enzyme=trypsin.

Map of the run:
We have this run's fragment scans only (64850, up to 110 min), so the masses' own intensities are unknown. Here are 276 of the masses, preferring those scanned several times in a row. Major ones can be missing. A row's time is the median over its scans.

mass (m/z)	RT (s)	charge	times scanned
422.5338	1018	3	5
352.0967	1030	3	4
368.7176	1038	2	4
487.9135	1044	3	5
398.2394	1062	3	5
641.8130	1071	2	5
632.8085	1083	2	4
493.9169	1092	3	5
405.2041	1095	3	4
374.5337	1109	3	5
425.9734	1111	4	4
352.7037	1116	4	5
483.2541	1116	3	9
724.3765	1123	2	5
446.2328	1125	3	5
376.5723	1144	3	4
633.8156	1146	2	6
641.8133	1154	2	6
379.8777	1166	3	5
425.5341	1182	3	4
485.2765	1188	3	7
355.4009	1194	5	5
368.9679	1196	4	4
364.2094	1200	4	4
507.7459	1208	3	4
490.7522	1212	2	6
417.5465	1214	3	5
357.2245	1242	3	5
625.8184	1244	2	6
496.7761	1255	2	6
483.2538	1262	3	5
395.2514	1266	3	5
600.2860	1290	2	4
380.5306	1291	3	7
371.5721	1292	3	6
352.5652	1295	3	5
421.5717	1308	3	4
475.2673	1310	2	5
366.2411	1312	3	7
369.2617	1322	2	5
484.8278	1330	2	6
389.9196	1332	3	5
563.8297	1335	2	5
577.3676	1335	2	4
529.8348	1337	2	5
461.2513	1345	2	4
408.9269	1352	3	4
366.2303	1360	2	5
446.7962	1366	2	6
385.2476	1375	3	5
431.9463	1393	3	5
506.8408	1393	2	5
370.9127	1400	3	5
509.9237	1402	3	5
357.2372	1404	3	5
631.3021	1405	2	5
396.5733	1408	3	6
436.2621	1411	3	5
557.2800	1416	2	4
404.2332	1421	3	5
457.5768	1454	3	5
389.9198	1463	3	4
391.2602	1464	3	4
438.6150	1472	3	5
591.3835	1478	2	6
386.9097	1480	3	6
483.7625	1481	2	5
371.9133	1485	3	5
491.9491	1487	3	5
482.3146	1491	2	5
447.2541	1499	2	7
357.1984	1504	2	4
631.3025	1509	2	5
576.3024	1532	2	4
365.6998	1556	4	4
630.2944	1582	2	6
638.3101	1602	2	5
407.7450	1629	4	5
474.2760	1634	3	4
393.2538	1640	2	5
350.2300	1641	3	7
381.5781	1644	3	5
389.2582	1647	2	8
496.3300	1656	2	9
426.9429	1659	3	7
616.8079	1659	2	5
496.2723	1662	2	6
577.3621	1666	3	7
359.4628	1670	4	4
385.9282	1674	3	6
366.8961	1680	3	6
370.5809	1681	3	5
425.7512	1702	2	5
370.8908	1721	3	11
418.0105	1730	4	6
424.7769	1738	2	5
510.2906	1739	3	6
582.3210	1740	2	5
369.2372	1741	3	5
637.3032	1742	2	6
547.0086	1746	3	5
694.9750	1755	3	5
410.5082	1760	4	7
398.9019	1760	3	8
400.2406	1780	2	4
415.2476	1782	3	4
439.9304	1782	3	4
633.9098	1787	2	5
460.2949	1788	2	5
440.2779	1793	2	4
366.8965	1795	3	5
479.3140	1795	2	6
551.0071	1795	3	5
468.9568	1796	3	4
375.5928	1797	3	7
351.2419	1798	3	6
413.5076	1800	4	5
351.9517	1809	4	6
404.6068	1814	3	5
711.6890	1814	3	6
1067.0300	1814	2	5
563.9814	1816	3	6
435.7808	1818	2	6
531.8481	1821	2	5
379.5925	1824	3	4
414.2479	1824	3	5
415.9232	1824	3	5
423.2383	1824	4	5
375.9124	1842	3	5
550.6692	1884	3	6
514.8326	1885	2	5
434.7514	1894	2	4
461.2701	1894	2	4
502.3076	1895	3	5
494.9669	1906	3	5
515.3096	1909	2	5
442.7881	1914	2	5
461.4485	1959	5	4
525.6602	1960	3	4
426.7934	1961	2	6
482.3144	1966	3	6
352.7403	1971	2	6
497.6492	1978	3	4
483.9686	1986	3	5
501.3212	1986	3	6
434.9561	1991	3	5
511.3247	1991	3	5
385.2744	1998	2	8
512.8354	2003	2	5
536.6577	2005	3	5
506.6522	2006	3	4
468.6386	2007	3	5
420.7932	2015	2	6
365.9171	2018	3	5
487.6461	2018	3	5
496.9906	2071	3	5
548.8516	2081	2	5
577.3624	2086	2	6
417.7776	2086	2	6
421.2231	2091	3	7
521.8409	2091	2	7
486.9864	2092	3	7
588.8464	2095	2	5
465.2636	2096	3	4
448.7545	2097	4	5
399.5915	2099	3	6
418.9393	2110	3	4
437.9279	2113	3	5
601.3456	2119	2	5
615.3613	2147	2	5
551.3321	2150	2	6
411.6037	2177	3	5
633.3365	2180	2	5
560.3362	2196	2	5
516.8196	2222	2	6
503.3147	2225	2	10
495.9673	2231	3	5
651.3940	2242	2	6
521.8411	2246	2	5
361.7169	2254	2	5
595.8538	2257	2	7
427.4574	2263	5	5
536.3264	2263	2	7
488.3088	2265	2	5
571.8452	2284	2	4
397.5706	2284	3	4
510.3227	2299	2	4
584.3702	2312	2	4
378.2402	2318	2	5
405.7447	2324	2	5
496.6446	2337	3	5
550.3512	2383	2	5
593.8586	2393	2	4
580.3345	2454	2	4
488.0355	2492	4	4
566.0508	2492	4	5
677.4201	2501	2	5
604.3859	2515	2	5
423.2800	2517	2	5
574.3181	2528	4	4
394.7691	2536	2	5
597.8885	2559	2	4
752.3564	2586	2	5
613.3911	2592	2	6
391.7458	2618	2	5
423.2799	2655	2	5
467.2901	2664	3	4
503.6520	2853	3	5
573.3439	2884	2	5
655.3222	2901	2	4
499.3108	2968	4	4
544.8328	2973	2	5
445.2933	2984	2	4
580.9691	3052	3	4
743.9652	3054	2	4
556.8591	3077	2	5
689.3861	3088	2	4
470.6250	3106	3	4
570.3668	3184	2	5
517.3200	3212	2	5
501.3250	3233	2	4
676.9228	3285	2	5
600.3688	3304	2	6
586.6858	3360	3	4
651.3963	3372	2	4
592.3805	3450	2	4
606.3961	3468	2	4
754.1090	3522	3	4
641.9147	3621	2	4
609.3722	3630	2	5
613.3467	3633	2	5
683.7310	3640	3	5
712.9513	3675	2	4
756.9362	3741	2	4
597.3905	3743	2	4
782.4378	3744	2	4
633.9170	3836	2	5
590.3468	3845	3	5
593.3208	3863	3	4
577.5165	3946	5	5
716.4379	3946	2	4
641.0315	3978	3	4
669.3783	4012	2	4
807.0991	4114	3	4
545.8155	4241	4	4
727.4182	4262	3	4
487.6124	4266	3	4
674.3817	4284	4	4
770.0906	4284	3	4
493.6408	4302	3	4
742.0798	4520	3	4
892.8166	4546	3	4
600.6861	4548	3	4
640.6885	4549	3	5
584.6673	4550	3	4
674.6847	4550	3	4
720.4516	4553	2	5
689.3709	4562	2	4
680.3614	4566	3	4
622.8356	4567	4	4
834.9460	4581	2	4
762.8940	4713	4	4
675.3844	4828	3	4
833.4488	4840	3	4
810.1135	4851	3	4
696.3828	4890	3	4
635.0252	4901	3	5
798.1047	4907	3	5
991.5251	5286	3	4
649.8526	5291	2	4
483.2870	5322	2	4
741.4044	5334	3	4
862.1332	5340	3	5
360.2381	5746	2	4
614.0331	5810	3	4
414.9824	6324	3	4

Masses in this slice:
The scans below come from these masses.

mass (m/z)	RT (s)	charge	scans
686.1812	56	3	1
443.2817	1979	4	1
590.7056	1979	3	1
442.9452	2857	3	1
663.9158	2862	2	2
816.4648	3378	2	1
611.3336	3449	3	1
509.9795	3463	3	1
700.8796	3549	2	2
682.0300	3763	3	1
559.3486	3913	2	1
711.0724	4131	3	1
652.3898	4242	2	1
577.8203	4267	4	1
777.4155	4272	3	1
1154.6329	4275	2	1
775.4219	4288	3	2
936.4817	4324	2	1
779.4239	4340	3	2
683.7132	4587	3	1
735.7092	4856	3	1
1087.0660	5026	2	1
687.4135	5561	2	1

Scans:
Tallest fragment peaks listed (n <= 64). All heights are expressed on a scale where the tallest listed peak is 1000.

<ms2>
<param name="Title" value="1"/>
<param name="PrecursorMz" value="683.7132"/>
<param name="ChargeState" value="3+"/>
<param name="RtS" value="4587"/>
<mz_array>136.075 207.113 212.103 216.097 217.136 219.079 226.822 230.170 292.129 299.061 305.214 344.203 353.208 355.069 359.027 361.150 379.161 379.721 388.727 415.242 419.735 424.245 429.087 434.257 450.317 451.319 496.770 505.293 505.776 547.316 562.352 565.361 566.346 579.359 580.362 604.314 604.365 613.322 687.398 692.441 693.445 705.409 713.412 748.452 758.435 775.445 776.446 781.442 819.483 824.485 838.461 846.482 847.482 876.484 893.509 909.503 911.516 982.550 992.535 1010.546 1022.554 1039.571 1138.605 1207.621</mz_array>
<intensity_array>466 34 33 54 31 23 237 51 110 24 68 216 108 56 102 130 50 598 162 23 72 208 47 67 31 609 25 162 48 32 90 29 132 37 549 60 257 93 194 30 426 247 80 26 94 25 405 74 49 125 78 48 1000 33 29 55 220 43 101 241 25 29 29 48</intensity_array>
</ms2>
Fragment annotation:
- b6, 847.482
- y1, 451.319
- y2, 580.362
- Y immonium, 136.075
- y3, 693.445
- b5, 776.446
- b3, 604.365
- b4, 705.409
- b7, 1010.546
- y5, 911.516
- b4-H2O, 687.398
- b2, 505.293
- int(YQS-H2O), 361.150
- y4, 824.485
- int(YQ), 292.129
- b7-H2O, 992.535
- b5-H2O, 758.435
- y2-H2O, 562.352
- intact tag, 305.214
- b1, 434.257
- int(QS), 216.097
- int(YQS), 379.161
- a6, 819.483
- b9-H2O, 1207.621
- a7, 982.550
- y6, 1039.571
- b8, 1138.605
- y5-H2O, 893.509
- a5, 748.452
- y6-NH3, 1022.554
- int(SM), 219.079
Peptide: [TMTpro]-EAVTAAYQSMLEK[TMTpro]
Assignment confidence: 99%

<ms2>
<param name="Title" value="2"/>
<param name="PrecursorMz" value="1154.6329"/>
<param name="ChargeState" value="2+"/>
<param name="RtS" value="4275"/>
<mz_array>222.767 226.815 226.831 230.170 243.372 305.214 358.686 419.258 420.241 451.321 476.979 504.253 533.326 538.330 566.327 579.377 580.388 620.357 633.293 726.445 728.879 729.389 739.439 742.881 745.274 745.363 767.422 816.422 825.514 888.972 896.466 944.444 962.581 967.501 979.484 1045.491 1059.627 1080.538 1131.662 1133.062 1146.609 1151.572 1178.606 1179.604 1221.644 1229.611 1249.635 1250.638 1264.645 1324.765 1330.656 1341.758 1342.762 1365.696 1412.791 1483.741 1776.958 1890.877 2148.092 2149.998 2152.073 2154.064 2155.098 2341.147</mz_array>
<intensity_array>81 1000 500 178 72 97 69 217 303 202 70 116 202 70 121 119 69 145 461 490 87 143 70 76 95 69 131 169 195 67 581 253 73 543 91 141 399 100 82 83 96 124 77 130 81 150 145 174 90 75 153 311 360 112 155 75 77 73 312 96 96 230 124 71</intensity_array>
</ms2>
Fragment annotation:
- b5, 896.466
- b6, 967.501
- y3, 726.445
- y6, 1059.627
- y9 M+1, 1342.762
- y9, 1341.758
- b1, 420.241
- y1, 451.321
- b2, 533.326
- y4, 825.514
- b9 M+1, 1250.638
- y10, 1412.791
- b9, 1249.635
- b3, 620.357
- b4, 767.422
- y2, 579.377
- intact tag, 305.214
- a9, 1221.644
- b8, 1178.606
- b11, 1483.741
- y5, 962.581
Peptide: [TMTpro]-DISFEAPNAPHVFQK[TMTpro]
Assignment confidence: 99%

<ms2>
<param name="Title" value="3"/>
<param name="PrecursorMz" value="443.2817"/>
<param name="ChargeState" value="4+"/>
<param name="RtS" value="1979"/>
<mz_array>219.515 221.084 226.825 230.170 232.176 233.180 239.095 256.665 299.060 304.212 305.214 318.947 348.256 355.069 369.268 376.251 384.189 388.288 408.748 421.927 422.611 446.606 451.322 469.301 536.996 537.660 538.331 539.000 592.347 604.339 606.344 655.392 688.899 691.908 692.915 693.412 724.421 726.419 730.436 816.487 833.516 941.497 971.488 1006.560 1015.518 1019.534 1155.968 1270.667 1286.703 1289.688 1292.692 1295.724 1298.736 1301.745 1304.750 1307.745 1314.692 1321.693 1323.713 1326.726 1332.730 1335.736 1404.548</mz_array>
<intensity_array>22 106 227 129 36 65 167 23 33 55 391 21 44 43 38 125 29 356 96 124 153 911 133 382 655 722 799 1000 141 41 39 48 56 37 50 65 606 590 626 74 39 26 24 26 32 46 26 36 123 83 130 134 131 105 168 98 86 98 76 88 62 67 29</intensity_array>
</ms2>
Fragment annotation:
- intact tag, 305.214
- b3²⁺, 469.301
- y5³⁺, 422.611
- y1, 451.322
- b1, 376.251
- y4-NH3²⁺, 408.748
- y4-NH3, 816.487
- y2²⁺, 304.212
- a1, 348.256
- y4, 833.516
Peptide: [TMTpro]-AEK[TMTpro]PERK[TMTpro]
Assignment confidence: 90%

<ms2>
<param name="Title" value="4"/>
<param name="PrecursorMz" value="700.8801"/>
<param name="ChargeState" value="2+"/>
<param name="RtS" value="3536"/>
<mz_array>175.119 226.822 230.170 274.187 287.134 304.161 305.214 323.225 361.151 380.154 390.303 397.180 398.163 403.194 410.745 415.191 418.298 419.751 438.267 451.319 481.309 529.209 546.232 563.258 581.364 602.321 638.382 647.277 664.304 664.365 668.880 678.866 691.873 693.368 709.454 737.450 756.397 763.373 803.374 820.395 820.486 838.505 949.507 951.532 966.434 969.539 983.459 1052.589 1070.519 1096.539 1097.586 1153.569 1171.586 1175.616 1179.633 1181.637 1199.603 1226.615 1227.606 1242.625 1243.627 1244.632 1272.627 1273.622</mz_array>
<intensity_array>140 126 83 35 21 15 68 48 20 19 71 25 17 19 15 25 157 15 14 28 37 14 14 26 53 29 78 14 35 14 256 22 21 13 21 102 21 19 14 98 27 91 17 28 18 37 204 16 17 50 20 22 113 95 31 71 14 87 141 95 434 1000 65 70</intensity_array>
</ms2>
Fragment annotation:
- y8, 983.459
- b1, 418.298
- y1, 175.119
- b4, 737.450
- y7, 820.395
- b5, 838.505
- b3, 638.382
- a1, 390.303
- intact tag, 305.214
- b2, 581.364
- b6, 969.539
- y5, 664.304
- b6-H2O, 951.532
- b5-H2O, 820.486
- y4, 563.258
- y3-NH3, 415.191
- y2-NH3, 287.134
- prec-H2O²⁺, 691.873
- a4, 709.454
- int(TMQ), 361.151
- b7, 1097.586
- y6, 763.373
- y8-NH3, 966.434
- y2, 304.161
- y5-NH3, 647.277
- y7-NH3, 803.374
- y4-NH3, 546.232
Peptide: [TMTpro]-LYGVTMQER
Assignment confidence: 99%

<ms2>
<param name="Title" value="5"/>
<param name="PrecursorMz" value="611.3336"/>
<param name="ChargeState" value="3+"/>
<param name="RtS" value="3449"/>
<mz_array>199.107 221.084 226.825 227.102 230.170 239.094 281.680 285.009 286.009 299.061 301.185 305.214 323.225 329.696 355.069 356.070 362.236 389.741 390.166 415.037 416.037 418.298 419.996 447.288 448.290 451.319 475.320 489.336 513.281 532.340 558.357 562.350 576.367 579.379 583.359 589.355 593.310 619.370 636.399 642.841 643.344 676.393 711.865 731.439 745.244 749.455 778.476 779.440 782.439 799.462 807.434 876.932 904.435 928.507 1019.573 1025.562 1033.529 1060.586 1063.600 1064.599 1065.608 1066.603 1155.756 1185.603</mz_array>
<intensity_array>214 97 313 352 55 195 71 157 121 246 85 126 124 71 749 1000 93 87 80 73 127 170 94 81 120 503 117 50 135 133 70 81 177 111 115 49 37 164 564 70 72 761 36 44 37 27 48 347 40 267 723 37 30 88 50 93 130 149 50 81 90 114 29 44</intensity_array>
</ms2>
Fragment annotation:
- b4, 676.393
- b5, 807.434
- y3, 636.399
- y1, 451.319
- a5, 779.440
- y4, 799.462
- b1, 418.298
- b3, 619.370
- y6²⁺, 513.281
- b2, 532.340
- b7, 1033.529
- intact tag, 305.214
- y2, 579.379
- y6, 1025.562
- y5, 928.507
- y2-NH3, 562.350
- int(PEY), 390.166
- y2-NH3²⁺, 281.680
- y4-NH3, 782.439
Peptide: [TMTpro]-LNSGMPEYGQK[TMTpro]
Assignment confidence: 99%

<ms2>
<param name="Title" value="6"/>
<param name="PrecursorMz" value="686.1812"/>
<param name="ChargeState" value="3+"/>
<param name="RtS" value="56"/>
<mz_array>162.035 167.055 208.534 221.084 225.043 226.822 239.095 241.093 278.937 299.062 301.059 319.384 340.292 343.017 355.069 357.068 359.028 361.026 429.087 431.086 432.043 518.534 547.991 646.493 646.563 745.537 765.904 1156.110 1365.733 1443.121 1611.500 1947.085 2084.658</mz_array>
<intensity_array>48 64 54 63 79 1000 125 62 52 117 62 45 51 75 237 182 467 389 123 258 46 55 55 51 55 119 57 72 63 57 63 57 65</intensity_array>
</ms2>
Fragment annotation: none
Peptide: not identified

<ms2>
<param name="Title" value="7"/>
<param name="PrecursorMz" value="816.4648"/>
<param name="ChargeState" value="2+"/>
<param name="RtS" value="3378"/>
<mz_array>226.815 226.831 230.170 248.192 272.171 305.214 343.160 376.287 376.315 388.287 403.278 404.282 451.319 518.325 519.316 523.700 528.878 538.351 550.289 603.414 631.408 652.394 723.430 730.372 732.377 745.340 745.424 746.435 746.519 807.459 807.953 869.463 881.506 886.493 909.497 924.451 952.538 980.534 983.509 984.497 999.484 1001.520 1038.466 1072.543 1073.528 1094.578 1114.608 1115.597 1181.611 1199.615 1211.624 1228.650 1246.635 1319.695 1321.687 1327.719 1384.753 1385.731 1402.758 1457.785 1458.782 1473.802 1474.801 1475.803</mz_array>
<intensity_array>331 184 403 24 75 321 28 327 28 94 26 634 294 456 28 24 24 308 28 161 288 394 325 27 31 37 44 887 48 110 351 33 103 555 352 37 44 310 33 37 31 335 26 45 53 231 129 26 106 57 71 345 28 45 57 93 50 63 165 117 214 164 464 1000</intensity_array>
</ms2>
Fragment annotation:
- b4, 746.435
- b1, 404.282
- y5, 886.493
- b2, 518.325
- y3, 652.394
- b5, 909.497
- prec-NH3²⁺, 807.953
- y8, 1228.650
- y6, 1001.520
- a1, 376.287
- y4, 723.430
- intact tag, 305.214
- b6, 980.534
- y2, 538.351
- y1, 451.319
- b3, 631.408
- b7, 1094.578
- a3, 603.414
- y7, 1114.608
- prec-H2O²⁺, 807.459
- b8, 1181.611
- a5, 881.506
- y8-NH3, 1211.624
- a6, 952.538
- y6-NH3, 984.497
- y6-H2O, 983.509
- y5-NH3, 869.463
- int(NID), 343.160
Peptide: [TMTpro]-VNIDYANSK[TMTpro]
Assignment confidence: 99%

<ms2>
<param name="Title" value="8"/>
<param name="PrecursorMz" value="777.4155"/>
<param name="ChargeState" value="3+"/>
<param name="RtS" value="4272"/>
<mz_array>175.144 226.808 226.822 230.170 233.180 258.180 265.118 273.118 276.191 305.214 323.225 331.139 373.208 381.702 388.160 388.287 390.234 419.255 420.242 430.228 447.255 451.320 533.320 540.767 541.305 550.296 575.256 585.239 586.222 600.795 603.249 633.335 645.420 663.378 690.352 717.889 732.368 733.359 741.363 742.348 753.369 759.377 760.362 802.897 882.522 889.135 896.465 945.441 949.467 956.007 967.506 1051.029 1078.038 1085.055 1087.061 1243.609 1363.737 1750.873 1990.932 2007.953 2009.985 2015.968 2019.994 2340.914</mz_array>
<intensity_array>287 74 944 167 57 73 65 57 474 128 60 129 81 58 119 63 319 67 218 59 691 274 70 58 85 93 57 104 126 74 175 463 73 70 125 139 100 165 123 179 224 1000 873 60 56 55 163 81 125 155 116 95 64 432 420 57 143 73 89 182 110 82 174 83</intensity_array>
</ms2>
Fragment annotation: none
Peptide: no reliable match

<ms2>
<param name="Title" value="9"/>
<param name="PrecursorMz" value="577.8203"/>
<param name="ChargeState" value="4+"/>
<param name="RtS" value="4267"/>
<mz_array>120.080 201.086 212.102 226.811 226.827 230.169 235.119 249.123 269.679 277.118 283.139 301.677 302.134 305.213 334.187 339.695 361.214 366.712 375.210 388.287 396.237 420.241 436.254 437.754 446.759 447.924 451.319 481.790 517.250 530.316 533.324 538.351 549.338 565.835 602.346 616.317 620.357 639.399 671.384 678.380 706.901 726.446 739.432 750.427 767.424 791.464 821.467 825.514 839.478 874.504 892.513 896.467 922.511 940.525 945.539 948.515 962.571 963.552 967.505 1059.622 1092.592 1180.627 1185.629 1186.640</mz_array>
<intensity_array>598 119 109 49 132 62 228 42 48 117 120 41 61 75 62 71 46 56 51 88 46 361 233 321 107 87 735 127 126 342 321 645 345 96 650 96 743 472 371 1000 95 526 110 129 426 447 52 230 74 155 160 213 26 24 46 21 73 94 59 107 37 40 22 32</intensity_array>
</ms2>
The same neutral mass as scan 2, in a different charge state and at about the same time. Recurring here: scan 2's b4, b5, b6, y1, y3, y4, y5 and y6.
Fragment annotation:
- b3, 620.357
- y1, 451.319
- b3-H2O, 602.346
- F immonium, 120.080
- y3, 726.446
- b4, 767.424
- y9²⁺, 671.384
- b1, 420.241
- y6²⁺, 530.316
- b2, 533.324
- y4, 825.514
- int(PH), 235.119
- b5, 896.467
- y5²⁺, 481.790
- int(PNAPH), 517.250
- int(APN), 283.139
- int(EA), 201.086
- int(FE), 277.118
- a4, 739.432
- int(PN), 212.102
- y6, 1059.622
- y7²⁺, 565.835
- int(PNAPHV), 616.317
- y10²⁺, 706.901
- y9³⁺, 447.924
- intact tag, 305.213
- y5, 962.571
- int(PHV), 334.187
- b6, 967.505
- y5-NH3, 945.539
- int(FE-CO), 249.123
Peptide: [TMTpro]-DISFEAPNAPHVFQK[TMTpro]
Assignment confidence: 99%
Apparently also in the isolation window: [TMTpro]-MLELTAETSK[TMTpro] (3+), giving y2 538.351, b2 549.338, y3 639.399, b3 678.380, b4 791.464, y5 839.478, b5 892.513, y6 940.525, b6 963.552, b7 1092.592

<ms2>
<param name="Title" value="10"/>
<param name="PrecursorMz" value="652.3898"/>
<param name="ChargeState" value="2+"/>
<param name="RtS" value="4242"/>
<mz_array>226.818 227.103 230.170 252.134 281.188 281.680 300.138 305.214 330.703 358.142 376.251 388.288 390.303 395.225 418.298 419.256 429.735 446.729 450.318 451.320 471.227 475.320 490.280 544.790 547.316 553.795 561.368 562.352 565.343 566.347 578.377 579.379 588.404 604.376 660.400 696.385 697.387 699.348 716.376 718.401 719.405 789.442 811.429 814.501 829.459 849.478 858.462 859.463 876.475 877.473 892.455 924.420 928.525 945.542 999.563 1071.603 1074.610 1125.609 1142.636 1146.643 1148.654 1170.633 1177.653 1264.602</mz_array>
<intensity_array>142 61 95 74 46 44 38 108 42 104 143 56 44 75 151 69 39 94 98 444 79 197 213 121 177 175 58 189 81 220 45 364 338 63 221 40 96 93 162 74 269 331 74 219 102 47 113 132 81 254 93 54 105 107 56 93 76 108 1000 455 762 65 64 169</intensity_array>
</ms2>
Fragment annotation:
- b3, 588.404
- b5, 814.501
- y4, 490.280
- b2, 475.320
- y6, 716.376
- b1, 376.251
- intact tag, 305.214
- b6, 945.542
- y8, 928.525
- y7, 829.459
- y6-NH3, 699.348
Peptide: [TMTpro]-AVLPEMIAR
Assignment confidence: 99%
Apparently also in the isolation window: [TMTpro]-IWDASPATNMDK[TMTpro] (3+), giving y1 451.320, y2 566.347, b2 604.376, y3 697.387, b3 719.405, y4 811.429, b5 877.473

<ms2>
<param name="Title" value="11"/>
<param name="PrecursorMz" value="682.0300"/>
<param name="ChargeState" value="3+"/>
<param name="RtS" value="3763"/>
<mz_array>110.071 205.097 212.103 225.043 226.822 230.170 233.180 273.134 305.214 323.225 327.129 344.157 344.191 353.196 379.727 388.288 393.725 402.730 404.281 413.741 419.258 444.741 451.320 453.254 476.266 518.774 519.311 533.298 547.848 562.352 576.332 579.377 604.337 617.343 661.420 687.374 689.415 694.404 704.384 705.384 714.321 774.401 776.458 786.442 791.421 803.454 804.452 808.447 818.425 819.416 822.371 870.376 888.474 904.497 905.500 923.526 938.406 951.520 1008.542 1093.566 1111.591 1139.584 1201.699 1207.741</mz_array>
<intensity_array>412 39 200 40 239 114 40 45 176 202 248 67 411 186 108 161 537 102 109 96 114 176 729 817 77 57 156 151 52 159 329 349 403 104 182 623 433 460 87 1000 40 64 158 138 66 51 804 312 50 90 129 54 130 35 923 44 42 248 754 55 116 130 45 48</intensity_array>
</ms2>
Fragment annotation:
- b5, 705.384
- y5, 905.500
- y5²⁺, 453.254
- b6, 804.452
- b8, 1008.542
- y1, 451.320
- b5-H2O, 687.374
- y3, 694.404
- b4, 604.337
- y2, 579.377
- y4, 808.447
- int(PND), 327.129
- b7, 951.520
- int(PN), 212.103
- y5-NH3²⁺, 444.741
- intact tag, 305.214
- y2-NH3, 562.352
- a6, 776.458
- b3, 533.298
- b6-H2O, 786.442
- y5-NH3, 888.474
- b9, 1139.584
- a9, 1111.591
- b1, 419.258
- y4-NH3, 791.421
- y6²⁺, 518.774
- y7, 1093.566
- a7, 923.526
- int(FG), 205.097
Peptide: [TMTpro]-NGGATVFGMPNDQK[TMTpro]
Assignment confidence: 99%

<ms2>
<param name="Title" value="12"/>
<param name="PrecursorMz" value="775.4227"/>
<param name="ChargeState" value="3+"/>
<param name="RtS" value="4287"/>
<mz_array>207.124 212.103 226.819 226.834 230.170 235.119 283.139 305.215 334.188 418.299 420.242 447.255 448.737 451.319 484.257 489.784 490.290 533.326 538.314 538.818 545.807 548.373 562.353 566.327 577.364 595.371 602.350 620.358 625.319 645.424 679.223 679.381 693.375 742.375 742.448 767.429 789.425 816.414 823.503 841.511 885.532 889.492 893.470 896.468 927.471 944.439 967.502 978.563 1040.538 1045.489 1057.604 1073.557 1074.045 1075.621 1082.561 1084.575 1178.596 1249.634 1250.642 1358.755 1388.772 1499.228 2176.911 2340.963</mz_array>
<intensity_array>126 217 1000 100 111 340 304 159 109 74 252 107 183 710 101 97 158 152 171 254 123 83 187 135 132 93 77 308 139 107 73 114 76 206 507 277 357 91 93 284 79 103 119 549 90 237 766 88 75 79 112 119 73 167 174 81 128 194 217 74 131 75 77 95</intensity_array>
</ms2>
Fragment annotation: none
Peptide: unidentified

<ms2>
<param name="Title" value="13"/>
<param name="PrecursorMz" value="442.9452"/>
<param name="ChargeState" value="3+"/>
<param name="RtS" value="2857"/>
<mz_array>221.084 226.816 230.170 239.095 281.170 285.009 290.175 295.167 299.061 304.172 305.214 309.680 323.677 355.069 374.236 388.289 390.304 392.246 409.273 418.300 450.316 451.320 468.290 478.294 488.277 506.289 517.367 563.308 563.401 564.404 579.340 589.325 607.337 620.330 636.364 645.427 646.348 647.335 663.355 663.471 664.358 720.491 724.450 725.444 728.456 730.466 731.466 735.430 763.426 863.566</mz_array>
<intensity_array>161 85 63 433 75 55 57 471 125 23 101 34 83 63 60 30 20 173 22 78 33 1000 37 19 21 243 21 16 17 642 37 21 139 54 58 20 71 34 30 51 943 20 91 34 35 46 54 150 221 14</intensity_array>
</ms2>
Fragment annotation:
- y1, 451.320
- b4, 664.358
- y2, 564.404
- b2, 506.289
- b5, 763.426
- b1, 392.246
- a5, 735.430
- b3, 607.337
- intact tag, 305.214
- b4-H2O, 646.348
- a4, 636.364
- y3, 663.471
- a3, 579.340
- b4-NH3, 647.335
- b3-H2O, 589.325
- b2-H2O, 488.277
- y4, 720.491
- a2, 478.294
Peptide: [TMTpro]-SNTGVLK[TMTpro]
Assignment confidence: 99%

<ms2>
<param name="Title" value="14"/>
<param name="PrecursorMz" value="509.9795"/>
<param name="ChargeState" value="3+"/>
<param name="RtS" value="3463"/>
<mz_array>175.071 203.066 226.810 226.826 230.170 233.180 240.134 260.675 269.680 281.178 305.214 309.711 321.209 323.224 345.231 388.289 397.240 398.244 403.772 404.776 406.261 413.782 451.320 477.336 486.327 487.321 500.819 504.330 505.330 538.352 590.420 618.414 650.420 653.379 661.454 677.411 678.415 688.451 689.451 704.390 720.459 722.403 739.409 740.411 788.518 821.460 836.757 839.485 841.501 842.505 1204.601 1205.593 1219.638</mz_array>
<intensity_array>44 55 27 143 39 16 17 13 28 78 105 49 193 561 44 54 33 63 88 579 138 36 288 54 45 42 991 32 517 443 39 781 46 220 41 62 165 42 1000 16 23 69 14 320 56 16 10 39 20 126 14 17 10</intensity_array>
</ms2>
Fragment annotation:
- b4, 689.451
- b3, 618.414
- b2, 505.330
- y2, 538.352
- y4, 740.411
- y1, 451.320
- y3, 653.379
- b1, 406.261
- intact tag, 305.214
- y4-H2O, 722.403
- b5, 788.518
- int(SD), 203.066
- a2, 477.336
- int(SD-CO), 175.071
- b2-H2O, 487.321
- a4, 661.454
- a3, 590.420
- y5, 839.485
- y2²⁺, 269.680
- y2-H2O²⁺, 260.675
Peptide: [TMTpro]-TVLAVSDSK[TMTpro]
Assignment confidence: 99%

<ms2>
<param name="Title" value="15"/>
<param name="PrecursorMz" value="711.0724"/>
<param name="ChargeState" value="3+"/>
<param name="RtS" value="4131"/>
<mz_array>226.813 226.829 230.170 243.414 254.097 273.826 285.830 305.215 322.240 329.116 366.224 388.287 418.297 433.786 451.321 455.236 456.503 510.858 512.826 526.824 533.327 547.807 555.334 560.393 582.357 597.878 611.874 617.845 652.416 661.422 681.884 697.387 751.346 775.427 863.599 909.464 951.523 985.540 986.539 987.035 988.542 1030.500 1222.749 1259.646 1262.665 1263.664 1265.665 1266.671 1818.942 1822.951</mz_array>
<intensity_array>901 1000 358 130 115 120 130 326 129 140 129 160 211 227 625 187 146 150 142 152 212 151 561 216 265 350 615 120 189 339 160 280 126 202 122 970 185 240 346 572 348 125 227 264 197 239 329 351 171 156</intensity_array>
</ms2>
Fragment annotation:
- y5, 909.464
- y1, 451.321
- b5²⁺, 611.874
- b4²⁺, 555.334
- y8 M+1, 1266.671
- y8, 1265.665
- intact tag, 305.215
- y3, 697.387
- y2, 582.357
- b2²⁺, 433.786
- b5, 1222.749
- b8²⁺, 775.427
- y5²⁺, 455.236
- b3²⁺, 526.824
Peptide: [TMTpro]-K[TMTpro]EWGLPDDMK[TMTpro]
Assignment confidence: 99%

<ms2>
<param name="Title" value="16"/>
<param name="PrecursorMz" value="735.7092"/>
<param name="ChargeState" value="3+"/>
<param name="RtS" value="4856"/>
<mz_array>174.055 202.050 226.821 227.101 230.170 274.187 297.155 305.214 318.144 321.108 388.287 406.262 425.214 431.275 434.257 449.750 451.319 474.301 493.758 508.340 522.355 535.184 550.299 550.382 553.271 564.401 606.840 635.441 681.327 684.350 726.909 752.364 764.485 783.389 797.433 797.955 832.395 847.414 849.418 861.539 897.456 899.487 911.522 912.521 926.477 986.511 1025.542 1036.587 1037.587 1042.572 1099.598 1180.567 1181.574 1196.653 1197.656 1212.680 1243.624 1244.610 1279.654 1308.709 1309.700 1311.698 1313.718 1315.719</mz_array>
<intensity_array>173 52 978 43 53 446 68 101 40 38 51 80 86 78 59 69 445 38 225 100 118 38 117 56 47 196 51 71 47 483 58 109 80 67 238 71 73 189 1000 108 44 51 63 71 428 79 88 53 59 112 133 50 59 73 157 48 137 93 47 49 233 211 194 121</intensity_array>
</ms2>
Fragment annotation:
- y7, 849.418
- b3, 684.350
- b5, 926.477
- b4, 797.433
- b7, 1243.624
- y6, 752.364
- intact tag, 305.214
- b6, 1025.542
- y7²⁺, 425.214
- b1, 406.262
- y7-NH3, 832.395
- int(PAQ), 297.155
- y9 M+1, 1181.574
- y9, 1180.567
- y5, 681.327
- y4, 553.271
- y10, 1279.654
Peptide: [TMTpro]-TYDLEVW[Dioxidation]IPAQNTYR
Assignment confidence: 90%

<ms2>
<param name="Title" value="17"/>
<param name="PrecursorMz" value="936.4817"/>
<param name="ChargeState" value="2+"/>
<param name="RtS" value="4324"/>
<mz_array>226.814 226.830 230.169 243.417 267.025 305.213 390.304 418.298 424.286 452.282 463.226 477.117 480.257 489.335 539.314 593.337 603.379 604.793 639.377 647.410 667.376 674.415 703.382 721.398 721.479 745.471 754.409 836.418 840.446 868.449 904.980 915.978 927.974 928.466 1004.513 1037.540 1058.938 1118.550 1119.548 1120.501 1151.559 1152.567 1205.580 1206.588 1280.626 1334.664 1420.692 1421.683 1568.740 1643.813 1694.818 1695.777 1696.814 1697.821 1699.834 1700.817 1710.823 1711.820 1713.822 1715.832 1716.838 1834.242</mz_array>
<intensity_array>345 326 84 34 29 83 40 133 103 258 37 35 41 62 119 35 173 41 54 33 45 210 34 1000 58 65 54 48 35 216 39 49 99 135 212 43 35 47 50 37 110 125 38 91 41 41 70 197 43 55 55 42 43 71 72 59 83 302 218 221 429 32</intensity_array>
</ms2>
Fragment annotation:
- y7, 721.398
- b1, 452.282
- b5, 868.449
- y10, 1004.513
- b8 M+1, 1152.567
- b2, 539.314
- b8, 1151.559
- a1, 424.286
- prec-NH3²⁺, 927.974
- intact tag, 305.213
- b14, 1697.821
- y14, 1420.692
- a3, 639.377
- b4, 754.409
- y11 M+1, 1119.548
- y8, 836.418
- y11, 1118.550
- b3, 667.376
- y4, 480.257
- y12, 1205.580
- y4-NH3, 463.226
- y5, 593.337
- a5, 840.446
- y7-H2O, 703.382
Peptide: [TMTpro]-FSQSNPADGALSAFR
Assignment confidence: 99%

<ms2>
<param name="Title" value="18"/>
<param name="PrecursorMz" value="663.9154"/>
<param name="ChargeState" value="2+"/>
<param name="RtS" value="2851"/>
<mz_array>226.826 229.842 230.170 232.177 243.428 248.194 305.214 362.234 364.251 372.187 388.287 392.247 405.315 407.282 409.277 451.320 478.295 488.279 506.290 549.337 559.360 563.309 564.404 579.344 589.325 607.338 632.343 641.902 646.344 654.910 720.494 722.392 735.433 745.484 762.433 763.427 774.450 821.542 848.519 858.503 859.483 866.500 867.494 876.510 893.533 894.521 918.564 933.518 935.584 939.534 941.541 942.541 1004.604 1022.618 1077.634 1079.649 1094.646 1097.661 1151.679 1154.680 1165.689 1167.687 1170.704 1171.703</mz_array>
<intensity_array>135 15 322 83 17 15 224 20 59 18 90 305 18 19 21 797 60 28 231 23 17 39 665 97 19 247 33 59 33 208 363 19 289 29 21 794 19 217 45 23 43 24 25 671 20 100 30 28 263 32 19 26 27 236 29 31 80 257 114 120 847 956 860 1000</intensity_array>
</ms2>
The same neutral mass as scan 13, at another charge and at about the same time. Recurring here: scan 13's b1, b2, b3, b5, y1, y2 and y4.
Fragment annotation:
- y1, 451.320
- b5, 763.427
- b6, 876.510
- y2, 564.404
- y4, 720.494
- b1, 392.247
- a5, 735.433
- y6, 935.584
- b3, 607.338
- b2, 506.290
- intact tag, 305.214
- y5, 821.542
- prec-H2O²⁺, 654.910
- a3, 579.344
- a2, 478.295
- a1, 364.251
- a6, 848.519
- b6-NH3, 859.483
- b4-H2O, 646.344
- y6-NH3, 918.564
- b2-H2O, 488.279
- b6-H2O, 858.503
- b3-H2O, 589.325
- int(NTGV), 372.187
Peptide: [TMTpro]-SNTGVLK[TMTpro]
Assignment confidence: 98%

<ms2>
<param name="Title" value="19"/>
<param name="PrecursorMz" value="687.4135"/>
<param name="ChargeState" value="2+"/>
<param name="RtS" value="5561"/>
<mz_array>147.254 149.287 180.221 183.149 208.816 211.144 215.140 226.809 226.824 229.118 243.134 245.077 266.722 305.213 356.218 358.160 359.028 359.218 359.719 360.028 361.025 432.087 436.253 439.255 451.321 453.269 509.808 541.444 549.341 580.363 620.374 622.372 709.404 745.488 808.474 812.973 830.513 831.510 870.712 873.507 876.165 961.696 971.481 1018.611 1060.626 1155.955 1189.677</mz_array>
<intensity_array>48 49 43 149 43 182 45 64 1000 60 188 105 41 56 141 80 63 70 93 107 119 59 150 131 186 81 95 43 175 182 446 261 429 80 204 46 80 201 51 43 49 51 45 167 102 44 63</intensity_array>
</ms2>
Fragment annotation: none
Peptide: unknown

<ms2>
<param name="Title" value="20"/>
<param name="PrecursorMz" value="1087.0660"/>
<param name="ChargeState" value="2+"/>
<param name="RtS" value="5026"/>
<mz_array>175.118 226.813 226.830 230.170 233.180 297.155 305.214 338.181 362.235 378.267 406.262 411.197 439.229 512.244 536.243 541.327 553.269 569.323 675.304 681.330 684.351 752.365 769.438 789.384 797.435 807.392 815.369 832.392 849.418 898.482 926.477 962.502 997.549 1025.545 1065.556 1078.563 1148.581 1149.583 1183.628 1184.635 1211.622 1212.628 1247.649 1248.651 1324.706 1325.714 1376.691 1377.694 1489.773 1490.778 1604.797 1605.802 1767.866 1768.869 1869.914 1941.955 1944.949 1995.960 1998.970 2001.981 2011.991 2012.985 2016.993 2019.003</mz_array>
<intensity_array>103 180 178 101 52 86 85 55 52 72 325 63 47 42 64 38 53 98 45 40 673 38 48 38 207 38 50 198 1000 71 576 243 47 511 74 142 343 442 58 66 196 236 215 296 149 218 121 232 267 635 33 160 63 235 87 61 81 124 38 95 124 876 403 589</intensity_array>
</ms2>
Relative to scan 16, the neutral mass is about 31.99 Da lighter. The peaks in common include that scan's b3, b4, b5, b6, y4, y5, y6 and y7. Shifted by that mass: that scan's b7 to 1211.622, y9 to 1148.581, y10 to 1247.649.
Fragment annotation:
- y7, 849.418
- b3, 684.351
- b5, 926.477
- b6, 1025.545
- y9 M+1, 1149.583
- y9, 1148.581
- b1, 406.262
- y10 M+1, 1248.651
- y12, 1489.773
- y8, 962.502
- b7 M+1, 1212.628
- b8 M+1, 1325.714
- y10, 1247.649
- b4, 797.435
- y7-NH3, 832.392
- b7, 1211.622
- b8, 1324.706
- y11, 1376.691
- y1, 175.118
- b2, 569.323
- int(PAQ), 297.155
- intact tag, 305.214
- a1, 378.267
- a5, 898.482
- a7 M+1, 1184.635
- y4-NH3, 536.243
- y14, 1767.866
- int(PAQN), 411.197
- a7, 1183.628
- y2, 338.181
- y4, 553.269
- a4, 769.438
- y3, 439.229
- a6, 997.549
- int(PAQNTY), 675.304
- int(PAQNT), 512.244
- y5, 681.330
- y6, 752.365
- a2, 541.327
- y13, 1604.797
Peptide: [TMTpro]-TYDLEVWIPAQNTYR
Assignment confidence: 99%

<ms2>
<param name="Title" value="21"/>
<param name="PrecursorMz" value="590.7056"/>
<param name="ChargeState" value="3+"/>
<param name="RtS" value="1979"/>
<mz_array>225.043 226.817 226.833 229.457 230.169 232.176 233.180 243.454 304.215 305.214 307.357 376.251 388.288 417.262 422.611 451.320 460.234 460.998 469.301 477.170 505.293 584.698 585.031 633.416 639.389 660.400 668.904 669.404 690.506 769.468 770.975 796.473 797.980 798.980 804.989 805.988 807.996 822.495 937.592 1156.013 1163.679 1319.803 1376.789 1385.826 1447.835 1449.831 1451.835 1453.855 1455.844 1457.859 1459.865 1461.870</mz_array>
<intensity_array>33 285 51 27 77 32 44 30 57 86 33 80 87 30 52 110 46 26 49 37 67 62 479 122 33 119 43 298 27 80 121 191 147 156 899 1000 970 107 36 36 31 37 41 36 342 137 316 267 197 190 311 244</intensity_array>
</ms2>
The same neutral mass as scan 3, at another charge and at about the same time. Recurring here: that scan's b1, b3²⁺, y1, y2²⁺ and y5³⁺.
Fragment annotation:
- prec-NH3³⁺, 585.031
- y5²⁺, 633.416
- b6²⁺, 660.400
- y1, 451.320
- intact tag, 305.214
- b1, 376.251
- b2, 505.293
- prec-H2O³⁺, 584.698
- y2²⁺, 304.215
- y5³⁺, 422.611
- b3²⁺, 469.301
- b6, 1319.803
- b3, 937.592
- y4²⁺, 417.262
Peptide: [TMTpro]-AEK[TMTpro]PERK[TMTpro]
Assignment confidence: 99%

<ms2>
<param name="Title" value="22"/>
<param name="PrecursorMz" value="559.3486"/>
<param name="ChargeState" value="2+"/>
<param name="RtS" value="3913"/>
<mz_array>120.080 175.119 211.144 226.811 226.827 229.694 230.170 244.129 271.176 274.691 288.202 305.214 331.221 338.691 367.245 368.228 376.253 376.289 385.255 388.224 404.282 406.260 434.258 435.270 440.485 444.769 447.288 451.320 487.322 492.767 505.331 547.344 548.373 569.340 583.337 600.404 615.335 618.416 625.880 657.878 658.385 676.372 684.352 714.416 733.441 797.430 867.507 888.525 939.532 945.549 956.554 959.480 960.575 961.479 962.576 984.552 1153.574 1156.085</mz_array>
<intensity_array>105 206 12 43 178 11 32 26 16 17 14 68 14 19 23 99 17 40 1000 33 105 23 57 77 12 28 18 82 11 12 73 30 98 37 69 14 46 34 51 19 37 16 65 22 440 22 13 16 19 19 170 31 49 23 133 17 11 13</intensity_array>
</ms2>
Fragment annotation:
- y3, 385.255
- b4, 733.441
- y1, 175.119
- b1, 404.282
- y3-NH3, 368.228
- b2, 505.331
- intact tag, 305.214
- a1, 376.289
- b3, 618.416
- y3-H2O, 367.245
- y6, 714.416
- y2-NH3, 271.176
- b3-H2O, 600.404
- y2, 288.202
- int(PL), 211.144
- b2-H2O, 487.322
Peptide: [TMTpro]-VTLDPLR
Assignment confidence: 98%

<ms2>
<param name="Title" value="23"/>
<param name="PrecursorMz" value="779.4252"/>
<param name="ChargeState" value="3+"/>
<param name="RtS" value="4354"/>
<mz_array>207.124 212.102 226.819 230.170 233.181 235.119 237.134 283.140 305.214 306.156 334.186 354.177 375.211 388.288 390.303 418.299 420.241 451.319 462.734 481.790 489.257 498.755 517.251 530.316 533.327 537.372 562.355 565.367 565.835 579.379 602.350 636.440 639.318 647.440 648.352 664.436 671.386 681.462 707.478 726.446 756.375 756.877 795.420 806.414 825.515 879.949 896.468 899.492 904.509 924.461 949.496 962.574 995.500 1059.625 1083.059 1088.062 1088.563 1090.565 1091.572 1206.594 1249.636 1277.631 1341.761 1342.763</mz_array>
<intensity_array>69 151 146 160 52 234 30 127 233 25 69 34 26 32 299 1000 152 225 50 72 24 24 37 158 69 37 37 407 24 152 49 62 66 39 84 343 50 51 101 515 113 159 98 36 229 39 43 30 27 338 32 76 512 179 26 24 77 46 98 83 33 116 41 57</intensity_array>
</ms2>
Relative to scan 9, the neutral mass is about 28.00 Da heavier. The peaks in common include scan 9's y3, y4, y5, y5²⁺, y6, y6²⁺, y7²⁺ and y9²⁺. Moved by the same mass: scan 9's b3 to 648.352, b4 to 795.420, b5 to 924.461, b6 to 995.500.
Fragment annotation:
- y3, 726.446
- b6, 995.500
- b5, 924.461
- int(PH), 235.119
- intact tag, 305.214
- y4, 825.515
- y1, 451.319
- y6, 1059.625
- b11²⁺ M+1, 756.877
- y6²⁺, 530.316
- y2, 579.379
- b1, 420.241
- int(PN), 212.102
- int(APN), 283.140
- b9, 1277.631
- b11²⁺, 756.375
- b4, 795.420
- b3, 648.352
- b8, 1206.594
- y5, 962.574
- y5²⁺, 481.790
- b2, 533.327
- int(PH-CO), 207.124
- int(PHV), 334.186
- y9 M+1, 1342.763
- y9²⁺, 671.386
- a5, 896.468
- y9, 1341.761
- int(PNAPH), 517.251
- y2-NH3, 562.355
- int(APNA), 354.177
- a9, 1249.636
- int(HV), 237.134
- int(APH), 306.156
- y7²⁺, 565.835
Peptide: [TMTpro]-DIS[Formyl]FEAPNAPHVFQK[TMTpro]
Assignment confidence: 90%

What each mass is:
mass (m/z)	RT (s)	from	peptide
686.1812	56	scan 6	unknown
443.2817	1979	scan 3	[TMTpro]-AEK[TMTpro]PERK[TMTpro]
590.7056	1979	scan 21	[TMTpro]-AEK[TMTpro]PERK[TMTpro]
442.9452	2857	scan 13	[TMTpro]-SNTGVLK[TMTpro]
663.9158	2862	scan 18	[TMTpro]-SNTGVLK[TMTpro]
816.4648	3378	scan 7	[TMTpro]-VNIDYANSK[TMTpro]
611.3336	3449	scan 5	[TMTpro]-LNSGMPEYGQK[TMTpro]
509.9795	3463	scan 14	[TMTpro]-TVLAVSDSK[TMTpro]
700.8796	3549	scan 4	[TMTpro]-LYGVTMQER
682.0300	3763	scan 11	[TMTpro]-NGGATVFGMPNDQK[TMTpro]
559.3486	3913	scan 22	[TMTpro]-VTLDPLR
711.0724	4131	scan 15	[TMTpro]-K[TMTpro]EWGLPDDMK[TMTpro]
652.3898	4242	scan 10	[TMTpro]-AVLPEMIAR
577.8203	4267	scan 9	[TMTpro]-DISFEAPNAPHVFQK[TMTpro]
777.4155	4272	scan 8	unknown
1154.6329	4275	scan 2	[TMTpro]-DISFEAPNAPHVFQK[TMTpro]
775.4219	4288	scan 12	unknown
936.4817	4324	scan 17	[TMTpro]-FSQSNPADGALSAFR
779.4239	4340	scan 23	[TMTpro]-DIS[Formyl]FEAPNAPHVFQK[TMTpro]
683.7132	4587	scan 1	[TMTpro]-EAVTAAYQSMLEK[TMTpro]
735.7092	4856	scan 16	[TMTpro]-TYDLEVW[Dioxidation]IPAQNTYR
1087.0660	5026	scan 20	[TMTpro]-TYDLEVWIPAQNTYR
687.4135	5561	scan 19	unknown